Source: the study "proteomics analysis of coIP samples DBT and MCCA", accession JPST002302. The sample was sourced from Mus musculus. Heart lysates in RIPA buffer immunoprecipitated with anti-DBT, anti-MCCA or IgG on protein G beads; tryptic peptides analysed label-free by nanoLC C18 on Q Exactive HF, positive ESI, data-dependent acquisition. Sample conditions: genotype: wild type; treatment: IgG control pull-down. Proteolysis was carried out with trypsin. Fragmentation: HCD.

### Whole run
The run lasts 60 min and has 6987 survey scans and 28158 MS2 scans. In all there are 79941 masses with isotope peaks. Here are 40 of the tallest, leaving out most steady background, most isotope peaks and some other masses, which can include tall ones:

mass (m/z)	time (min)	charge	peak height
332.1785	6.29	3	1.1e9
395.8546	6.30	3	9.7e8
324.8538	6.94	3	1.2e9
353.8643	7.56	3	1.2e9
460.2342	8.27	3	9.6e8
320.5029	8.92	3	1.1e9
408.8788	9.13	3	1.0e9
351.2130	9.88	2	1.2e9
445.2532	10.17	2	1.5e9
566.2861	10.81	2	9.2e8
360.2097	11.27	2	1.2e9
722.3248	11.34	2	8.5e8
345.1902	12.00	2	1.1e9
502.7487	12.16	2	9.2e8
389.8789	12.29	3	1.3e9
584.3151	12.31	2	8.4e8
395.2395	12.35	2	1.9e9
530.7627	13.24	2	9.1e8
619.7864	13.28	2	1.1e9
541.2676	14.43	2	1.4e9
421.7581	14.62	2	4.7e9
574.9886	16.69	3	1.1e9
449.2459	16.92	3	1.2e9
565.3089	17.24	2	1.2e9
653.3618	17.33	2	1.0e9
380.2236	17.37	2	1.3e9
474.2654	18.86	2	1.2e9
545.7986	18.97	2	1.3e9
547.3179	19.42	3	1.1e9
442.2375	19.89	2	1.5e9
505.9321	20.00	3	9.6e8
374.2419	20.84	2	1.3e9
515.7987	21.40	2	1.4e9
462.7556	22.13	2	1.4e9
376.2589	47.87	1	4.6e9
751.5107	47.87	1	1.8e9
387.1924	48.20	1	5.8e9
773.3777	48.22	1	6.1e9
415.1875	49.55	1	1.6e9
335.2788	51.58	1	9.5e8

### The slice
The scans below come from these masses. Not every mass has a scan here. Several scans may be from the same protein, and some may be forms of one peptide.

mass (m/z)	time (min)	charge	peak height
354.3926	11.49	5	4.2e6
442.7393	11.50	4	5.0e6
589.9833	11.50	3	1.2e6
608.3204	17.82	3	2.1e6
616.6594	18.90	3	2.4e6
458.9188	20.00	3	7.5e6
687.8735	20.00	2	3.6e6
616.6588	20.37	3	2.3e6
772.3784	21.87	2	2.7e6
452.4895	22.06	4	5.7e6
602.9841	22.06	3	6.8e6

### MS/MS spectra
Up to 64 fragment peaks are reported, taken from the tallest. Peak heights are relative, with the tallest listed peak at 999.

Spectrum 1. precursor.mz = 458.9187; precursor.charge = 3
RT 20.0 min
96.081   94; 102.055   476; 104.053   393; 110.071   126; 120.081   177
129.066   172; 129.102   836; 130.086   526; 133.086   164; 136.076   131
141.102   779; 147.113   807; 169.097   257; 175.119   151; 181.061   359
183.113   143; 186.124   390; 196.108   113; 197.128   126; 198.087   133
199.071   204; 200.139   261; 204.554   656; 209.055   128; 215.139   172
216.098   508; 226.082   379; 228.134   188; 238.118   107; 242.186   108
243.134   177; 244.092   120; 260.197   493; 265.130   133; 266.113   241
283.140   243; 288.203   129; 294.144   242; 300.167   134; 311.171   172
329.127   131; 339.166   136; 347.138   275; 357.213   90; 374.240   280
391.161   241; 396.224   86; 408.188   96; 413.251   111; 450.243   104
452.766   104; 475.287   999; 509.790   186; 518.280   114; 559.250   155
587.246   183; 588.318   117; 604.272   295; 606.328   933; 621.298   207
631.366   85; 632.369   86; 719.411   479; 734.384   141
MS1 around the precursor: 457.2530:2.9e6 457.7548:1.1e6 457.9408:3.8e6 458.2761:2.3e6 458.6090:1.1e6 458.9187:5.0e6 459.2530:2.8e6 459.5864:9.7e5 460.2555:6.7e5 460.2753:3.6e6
Labelled peaks:
| m/z | ion |
|---|---|
| 102.06 | a1 |
| 104.05 | imm M |
| 129.10 | y1-H2O |
| 130.09 | y1-NH3 |
| 147.11 | y1 |
| 200.14 | internal NL-CO |
| 216.10 | a2 |
| 226.08 | b2-H2O |
| 228.13 | internal NL |
| 242.19 | y2-H2O |
| 244.09 | b2 |
| 260.20 | y2 |
| 300.17 | internal NK[Carbamidomethyl] |
| 329.13 | internal MTN-H2O |
| 339.17 | b3-H2O |
| 347.14 | internal MTN |
| 357.21 | y3-NH3 |
| 374.24 | y3 |
| 413.25 | internal LNK[Carbamidomethyl] |
| 452.77 | y7++ |
| 475.29 | y4 |
| 509.79 | y8++ |
| 588.32 | y5-H2O |
| 606.33 | y5 |
| 719.41 | y6 |
Putative peptide: ENLNK[Carbamidomethyl]LMTNLK
Estimated confidence: likely, 75%
Other contenders: anything else [unlikely, 25%]
Protein: Myosin-6 (Myh6, Q02566) (or a close relative), if the peptide is right

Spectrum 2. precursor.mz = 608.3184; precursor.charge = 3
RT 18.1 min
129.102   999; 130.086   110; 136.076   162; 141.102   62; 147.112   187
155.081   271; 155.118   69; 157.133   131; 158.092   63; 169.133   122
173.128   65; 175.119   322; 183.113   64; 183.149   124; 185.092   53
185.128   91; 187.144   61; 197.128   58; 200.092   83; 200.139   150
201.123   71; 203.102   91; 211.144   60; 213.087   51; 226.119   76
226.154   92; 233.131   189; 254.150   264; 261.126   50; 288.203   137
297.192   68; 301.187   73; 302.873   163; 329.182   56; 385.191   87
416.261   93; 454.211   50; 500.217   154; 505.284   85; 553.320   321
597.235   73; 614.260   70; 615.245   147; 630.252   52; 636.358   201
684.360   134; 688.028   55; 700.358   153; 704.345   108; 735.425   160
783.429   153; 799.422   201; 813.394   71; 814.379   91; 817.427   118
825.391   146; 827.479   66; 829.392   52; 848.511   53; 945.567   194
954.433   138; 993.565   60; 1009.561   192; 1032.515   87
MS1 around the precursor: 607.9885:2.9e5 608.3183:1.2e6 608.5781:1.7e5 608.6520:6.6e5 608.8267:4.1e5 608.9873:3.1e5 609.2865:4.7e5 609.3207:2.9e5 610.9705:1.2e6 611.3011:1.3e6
Labelled peaks:
| m/z | ion |
|---|---|
| 158.09 | y1-NH3 |
| 175.12 | y1 |
| 183.11 | b2-NH3 |
| 200.14 | b2 |
| 226.12 | internal APG |
| 254.15 | internal PGV |
| 288.20 | y2 |
| 297.19 | b3 |
| 385.19 | internal PGVM |
| 416.26 | y3 |
| 500.22 | internal PGVMD |
| 505.28 | y8++ |
| 553.32 | y4 |
| 615.25 | internal PGVMDN[Deamidated] |
| 636.36 | y5-CH4SO |
| 700.36 | y5 |
| 704.35 | b13++ |
| 735.43 | y6-CH4SO |
| 799.42 | y6 |
| 814.38 | b8 |
| 848.51 | y7-CH4SO |
| 945.57 | y8-CH4SO |
| 1009.56 | y8 |
Putative peptide: KAPGVMDN[Deamidated]PLVM[Oxidation]HQLR
Estimated confidence: possible, 50%
Other contenders: KAPGVMDNPLVM[Oxidation]HQLR with an M+1 precursor [unlikely, 35%]; KAPGVMDN[Deamidated]P[Oxidation]LVMHQLR [unlikely, 5%]
Protein: Myosin-6 (Myh6, Q02566)

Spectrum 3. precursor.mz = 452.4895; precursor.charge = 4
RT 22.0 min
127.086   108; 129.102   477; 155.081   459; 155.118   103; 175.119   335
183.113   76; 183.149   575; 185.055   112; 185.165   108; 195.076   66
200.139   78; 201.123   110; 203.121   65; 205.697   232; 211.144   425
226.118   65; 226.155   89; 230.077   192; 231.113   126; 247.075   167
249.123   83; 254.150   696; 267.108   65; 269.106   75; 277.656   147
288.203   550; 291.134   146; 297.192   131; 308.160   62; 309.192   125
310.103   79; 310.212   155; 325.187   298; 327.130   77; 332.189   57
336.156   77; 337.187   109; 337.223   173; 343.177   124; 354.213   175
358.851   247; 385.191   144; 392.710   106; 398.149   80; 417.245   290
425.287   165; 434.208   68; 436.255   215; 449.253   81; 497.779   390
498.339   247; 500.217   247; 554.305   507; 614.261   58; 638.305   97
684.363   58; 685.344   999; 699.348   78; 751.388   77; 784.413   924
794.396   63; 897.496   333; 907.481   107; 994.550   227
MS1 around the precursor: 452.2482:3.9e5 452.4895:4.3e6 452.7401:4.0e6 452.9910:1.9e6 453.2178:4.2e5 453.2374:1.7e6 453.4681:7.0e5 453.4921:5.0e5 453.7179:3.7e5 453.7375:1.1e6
Labelled peaks:
| m/z | ion |
|---|---|
| 127.09 | internal PG-CO |
| 155.08 | internal PG |
| 175.12 | y1 |
| 183.11 | b2-NH3 |
| 183.15 | internal PL-CO |
| 200.14 | b2 |
| 211.14 | internal PL |
| 226.12 | internal APG |
| 230.08 | internal DN |
| 247.08 | internal MD |
| 254.15 | internal PGV |
| 267.11 | internal HQ[Deamidated] |
| 269.11 | internal MH |
| 277.66 | y4++ |
| 288.20 | y2 |
| 297.19 | b3 |
| 310.21 | internal PLV |
| 325.19 | internal NPL |
| 327.13 | internal DNP |
| 332.19 | y8+++ |
| 337.19 | b4-NH3 |
| 343.18 | y5++ |
| 354.21 | b4 |
| 385.19 | internal PGVM |
| 392.71 | y6++ |
| 398.15 | internal MHQ[Deamidated] |
| 417.25 | y3 |
| 436.26 | b5-NH3 |
| 449.25 | y7++ |
| 497.78 | y8++ |
| 500.22 | internal PGVMD |
| 554.31 | y4 |
| 614.26 | internal PGVMDN |
| 685.34 | y5 |
| 699.35 | b7 |
| 784.41 | y6 |
| 897.50 | y7 |
| 994.55 | y8 |
Putative peptide: KAPGVMDNPLVMHQ[Deamidated]LR
Estimated confidence: confident, 99%
Other contenders: -
Protein: Myosin-6 (Myh6, Q02566)

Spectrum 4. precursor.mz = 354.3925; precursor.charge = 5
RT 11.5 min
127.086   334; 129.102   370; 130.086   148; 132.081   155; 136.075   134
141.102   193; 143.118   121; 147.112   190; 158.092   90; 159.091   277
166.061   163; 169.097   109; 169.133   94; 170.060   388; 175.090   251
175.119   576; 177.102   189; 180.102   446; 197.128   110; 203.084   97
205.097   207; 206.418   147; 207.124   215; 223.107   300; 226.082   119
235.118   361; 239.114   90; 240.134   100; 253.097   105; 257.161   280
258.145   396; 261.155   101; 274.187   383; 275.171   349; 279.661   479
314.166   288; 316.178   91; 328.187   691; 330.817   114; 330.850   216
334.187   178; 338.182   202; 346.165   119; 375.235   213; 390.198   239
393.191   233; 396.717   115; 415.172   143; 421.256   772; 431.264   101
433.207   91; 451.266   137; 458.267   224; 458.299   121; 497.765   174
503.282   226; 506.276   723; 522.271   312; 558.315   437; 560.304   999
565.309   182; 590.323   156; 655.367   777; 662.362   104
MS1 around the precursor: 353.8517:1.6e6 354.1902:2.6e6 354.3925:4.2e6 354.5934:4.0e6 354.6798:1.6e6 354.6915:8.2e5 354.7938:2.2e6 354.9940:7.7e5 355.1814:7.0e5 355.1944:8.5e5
Labelled peaks:
| m/z | ion |
|---|---|
| 158.09 | y1-NH3 |
| 175.12 | y1 |
| 197.13 | b2-CH4SO |
| 257.16 | y2-NH3 |
| 274.19 | y2 |
| 279.66 | y4++ |
| 328.19 | y5++ |
| 396.72 | y6++ |
| 421.26 | y3 |
| 497.77 | y8++ |
| 558.32 | y4 |
| 590.32 | y9++ |
| 655.37 | y5 |
Putative peptide: LM[Oxidation]TNLK[Carbamidomethyl]TTHPHFVR
Estimated confidence: probable, 90%
Other contenders: -
Protein: Myosin-6 (Myh6, Q02566)

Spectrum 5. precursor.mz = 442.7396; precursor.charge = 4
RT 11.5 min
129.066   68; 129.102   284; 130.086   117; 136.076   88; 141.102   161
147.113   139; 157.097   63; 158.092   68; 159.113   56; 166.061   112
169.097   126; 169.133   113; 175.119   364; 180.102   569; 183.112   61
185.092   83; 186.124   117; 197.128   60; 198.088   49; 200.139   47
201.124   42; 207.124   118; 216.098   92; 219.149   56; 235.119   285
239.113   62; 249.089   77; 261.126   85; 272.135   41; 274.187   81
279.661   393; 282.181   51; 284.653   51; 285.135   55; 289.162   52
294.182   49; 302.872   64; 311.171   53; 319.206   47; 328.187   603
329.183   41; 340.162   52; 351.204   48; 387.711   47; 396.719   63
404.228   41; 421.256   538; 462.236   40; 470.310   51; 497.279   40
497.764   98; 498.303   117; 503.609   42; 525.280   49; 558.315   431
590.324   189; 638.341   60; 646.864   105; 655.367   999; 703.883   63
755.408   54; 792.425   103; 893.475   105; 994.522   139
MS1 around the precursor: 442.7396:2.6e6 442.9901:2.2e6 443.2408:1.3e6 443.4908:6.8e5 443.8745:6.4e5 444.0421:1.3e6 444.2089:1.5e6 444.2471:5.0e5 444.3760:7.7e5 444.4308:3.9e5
The same neutral mass as scan 4, at another charge and at about the same time. Shared peaks include that scan's y3, y4, y4++, y5, y5++, y6++, y8++ and y9++.
Labelled peaks:
| m/z | ion |
|---|---|
| 158.09 | y1-NH3 |
| 175.12 | y1 |
| 197.13 | b2-CH4SO |
| 198.09 | internal TN-H2O |
| 207.12 | internal HP-CO |
| 216.10 | internal TN |
| 235.12 | internal HP |
| 239.11 | internal TH |
| 249.09 | internal M[Oxidation]T |
| 261.13 | b2 |
| 274.19 | y2 |
| 279.66 | y4++ |
| 285.14 | internal HF |
| 311.17 | internal TNL-H2O |
| 328.19 | y5++ |
| 329.18 | internal TNL |
| 340.16 | internal TTH |
| 387.71 | b6++ |
| 396.72 | y6++ |
| 404.23 | y3-NH3 |
| 421.26 | y3 |
| 497.76 | y8++ |
| 525.28 | internal K[Carbamidomethyl]TTH |
| 558.32 | y4 |
| 590.32 | y9++ |
| 638.34 | y5-NH3 |
| 646.86 | y10++ |
| 655.37 | y5 |
| 703.88 | y11++ |
| 792.43 | y6 |
| 893.48 | y7 |
| 994.52 | y8 |
Putative peptide: LM[Oxidation]TNLK[Carbamidomethyl]TTHPHFVR
Estimated confidence: probable, 90%
Other contenders: -
Protein: Myosin-6 (Myh6, Q02566)

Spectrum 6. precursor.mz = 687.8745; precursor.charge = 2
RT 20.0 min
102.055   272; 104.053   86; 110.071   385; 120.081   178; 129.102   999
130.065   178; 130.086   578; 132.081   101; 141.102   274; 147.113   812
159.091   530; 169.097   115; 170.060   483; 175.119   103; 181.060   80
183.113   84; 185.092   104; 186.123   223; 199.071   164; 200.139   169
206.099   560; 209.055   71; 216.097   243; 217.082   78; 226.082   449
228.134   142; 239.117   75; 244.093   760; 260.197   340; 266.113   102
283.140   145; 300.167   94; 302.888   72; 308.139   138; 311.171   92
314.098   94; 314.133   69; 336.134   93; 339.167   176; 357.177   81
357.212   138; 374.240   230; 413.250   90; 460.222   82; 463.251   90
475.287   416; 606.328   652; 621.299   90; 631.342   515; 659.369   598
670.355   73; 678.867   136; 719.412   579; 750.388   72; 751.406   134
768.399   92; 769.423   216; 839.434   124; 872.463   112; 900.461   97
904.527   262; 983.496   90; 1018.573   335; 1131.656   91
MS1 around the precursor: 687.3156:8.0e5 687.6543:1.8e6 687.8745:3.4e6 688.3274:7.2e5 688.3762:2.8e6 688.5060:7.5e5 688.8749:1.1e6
Labelled peaks:
| m/z | ion |
|---|---|
| 102.06 | a1 |
| 104.05 | imm M |
| 129.10 | y1-H2O |
| 130.09 | y1-NH3 |
| 147.11 | y1 |
| 200.14 | internal NL-CO |
| 216.10 | a2 |
| 226.08 | b2-H2O |
| 228.13 | internal NL |
| 244.09 | b2 |
| 260.20 | y2 |
| 300.17 | internal NK[Carbamidomethyl] |
| 339.17 | b3-H2O |
| 357.18 | b3 |
| 357.21 | y3-NH3 |
| 374.24 | y3 |
| 413.25 | internal LNK[Carbamidomethyl] |
| 460.22 | internal LMTN |
| 475.29 | y4 |
| 606.33 | y5 |
| 678.87 | precursor-H2O++ |
| 719.41 | y6 |
| 751.41 | b6-H2O |
| 769.42 | b6 |
| 872.46 | a7 |
| 900.46 | b7 |
| 904.53 | y7 |
| 983.50 | b8-H2O |
| 1018.57 | y8 |
| 1131.66 | y9 |
Putative peptide: ENLNK[Carbamidomethyl]LMTNLK
Estimated confidence: likely, 75%
Other contenders: anything else [unlikely, 25%]
Protein: Myosin-6 (Myh6, Q02566) (or a close relative), if the peptide is right

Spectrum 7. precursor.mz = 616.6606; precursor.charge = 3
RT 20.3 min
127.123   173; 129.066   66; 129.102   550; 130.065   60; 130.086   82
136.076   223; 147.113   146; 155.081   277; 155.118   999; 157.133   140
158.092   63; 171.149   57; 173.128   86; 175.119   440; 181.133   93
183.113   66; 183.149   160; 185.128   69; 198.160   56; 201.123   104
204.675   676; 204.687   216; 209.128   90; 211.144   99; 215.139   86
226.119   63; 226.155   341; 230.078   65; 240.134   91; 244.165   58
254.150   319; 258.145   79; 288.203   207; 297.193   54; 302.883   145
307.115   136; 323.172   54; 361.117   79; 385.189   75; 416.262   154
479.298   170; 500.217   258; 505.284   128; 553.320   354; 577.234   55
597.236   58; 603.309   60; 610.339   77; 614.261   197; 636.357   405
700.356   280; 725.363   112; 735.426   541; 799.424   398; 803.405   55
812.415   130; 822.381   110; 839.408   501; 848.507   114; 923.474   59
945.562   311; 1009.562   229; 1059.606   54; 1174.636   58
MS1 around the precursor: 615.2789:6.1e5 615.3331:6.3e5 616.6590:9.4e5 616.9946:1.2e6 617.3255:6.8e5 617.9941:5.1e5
Labelled peaks:
| m/z | ion |
|---|---|
| 127.12 | a1 |
| 155.08 | internal PG |
| 155.12 | b1 |
| 158.09 | y1-NH3 |
| 175.12 | y1 |
| 183.15 | internal PL-CO |
| 198.16 | a2 |
| 209.13 | b2-NH3 |
| 211.14 | internal PL |
| 226.12 | internal APG |
| 226.16 | b2 |
| 230.08 | internal DN |
| 254.15 | internal PGV |
| 288.20 | y2 |
| 361.12 | internal MDN |
| 385.19 | internal PGVM |
| 416.26 | y3 |
| 479.30 | b5 |
| 500.22 | internal PGVMD |
| 505.28 | y8++ |
| 553.32 | y4 |
| 610.34 | b6 |
| 614.26 | internal PGVMDN |
| 636.36 | y5-CH4SO |
| 700.36 | y5 |
| 725.36 | b7 |
| 735.43 | y6-CH4SO |
| 799.42 | y6 |
| 803.41 | y14-NH3++ |
| 822.38 | b8-NH3 |
| 839.41 | b8 |
| 848.51 | y7-CH4SO |
| 945.56 | y8-CH4SO |
| 1009.56 | y8 |
| 1059.61 | y9-CH4SO |
| 1174.64 | y10-CH4SO |
Putative peptide: [Delta:H(2)C(2)]-KAPGVMDNPLVM[Oxidation]HQLR
Estimated confidence: likely, 65%
Other contenders: anything else [unlikely, 35%]
Protein: Myosin-6 (Myh6, Q02566), if the peptide is right

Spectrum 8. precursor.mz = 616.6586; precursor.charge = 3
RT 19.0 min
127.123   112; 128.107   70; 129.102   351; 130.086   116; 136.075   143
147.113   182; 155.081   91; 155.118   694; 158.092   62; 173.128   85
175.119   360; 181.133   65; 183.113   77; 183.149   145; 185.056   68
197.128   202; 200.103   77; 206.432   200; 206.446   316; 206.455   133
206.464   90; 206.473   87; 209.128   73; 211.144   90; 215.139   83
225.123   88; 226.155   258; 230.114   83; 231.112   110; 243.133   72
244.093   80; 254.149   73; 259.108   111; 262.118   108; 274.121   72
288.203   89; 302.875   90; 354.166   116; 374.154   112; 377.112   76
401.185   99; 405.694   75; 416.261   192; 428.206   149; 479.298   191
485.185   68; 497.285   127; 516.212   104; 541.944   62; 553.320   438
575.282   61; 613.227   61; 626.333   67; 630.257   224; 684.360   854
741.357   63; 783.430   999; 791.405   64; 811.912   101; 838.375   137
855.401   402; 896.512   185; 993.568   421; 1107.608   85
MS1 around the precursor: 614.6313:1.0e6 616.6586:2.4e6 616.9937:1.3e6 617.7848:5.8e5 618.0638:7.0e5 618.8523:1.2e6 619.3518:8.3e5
Labelled peaks:
| m/z | ion |
|---|---|
| 127.12 | a1 |
| 155.08 | internal PG |
| 155.12 | b1 |
| 158.09 | y1-NH3 |
| 175.12 | y1 |
| 183.15 | internal PL-CO |
| 209.13 | b2-NH3 |
| 211.14 | internal PL |
| 226.16 | b2 |
| 254.15 | internal PGV |
| 288.20 | y2 |
| 377.11 | internal M[Oxidation]DN |
| 401.19 | internal PGVM[Oxidation] |
| 416.26 | y3 |
| 428.21 | b8++ |
| 479.30 | b5 |
| 497.29 | y8++ |
| 516.21 | internal PGVM[Oxidation]D |
| 553.32 | y4 |
| 626.33 | b6 |
| 630.26 | internal PGVM[Oxidation]DN |
| 684.36 | y5 |
| 741.36 | b7 |
| 783.43 | y6 |
| 791.41 | b8-CH4SO |
| 811.91 | y14++ |
| 838.38 | b8-NH3 |
| 855.40 | b8 |
| 896.51 | y7 |
| 993.57 | y8 |
| 1107.61 | y9 |
Putative peptide: [Delta:H(2)C(2)]-KAPGVM[Oxidation]DNPLVMHQLR
Estimated confidence: probable, 85%
Other contenders: anything else [unlikely, 15%]
Protein: Myosin-6 (Myh6, Q02566)

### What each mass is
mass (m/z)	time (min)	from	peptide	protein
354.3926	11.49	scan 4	LM[Oxidation]TNLK[Carbamidomethyl]TTHPHFVR	Myh6
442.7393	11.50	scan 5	LM[Oxidation]TNLK[Carbamidomethyl]TTHPHFVR	Myh6
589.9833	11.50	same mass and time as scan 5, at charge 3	LM[Oxidation]TNLK[Carbamidomethyl]TTHPHFVR	Myh6
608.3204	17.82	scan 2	KAPGVMDN[Deamidated]PLVM[Oxidation]HQLR (modification uncertain)	Myh6
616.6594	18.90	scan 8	[Delta:H(2)C(2)]-KAPGVM[Oxidation]DNPLVMHQLR	Myh6
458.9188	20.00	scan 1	ENLNK[Carbamidomethyl]LMTNLK (uncertain)	Myh6 (or a close relative), if the peptide is right
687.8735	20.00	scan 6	ENLNK[Carbamidomethyl]LMTNLK (uncertain)	Myh6 (or a close relative), if the peptide is right
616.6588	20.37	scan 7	[Delta:H(2)C(2)]-KAPGVMDNPLVM[Oxidation]HQLR (uncertain)	Myh6, if the peptide is right
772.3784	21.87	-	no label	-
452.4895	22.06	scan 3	KAPGVMDNPLVMHQ[Deamidated]LR	Myh6
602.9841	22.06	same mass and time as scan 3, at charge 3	KAPGVMDNPLVMHQ[Deamidated]LR	Myh6

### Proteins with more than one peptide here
- Scans 2, 3, 4, 5 and 8: 2 peptides of Myosin-6 (Myh6, Q02566). These scans cover residues 660-673 and 681-696 of its 1938 residues. Scans 1, 6 and 7 may belong here too.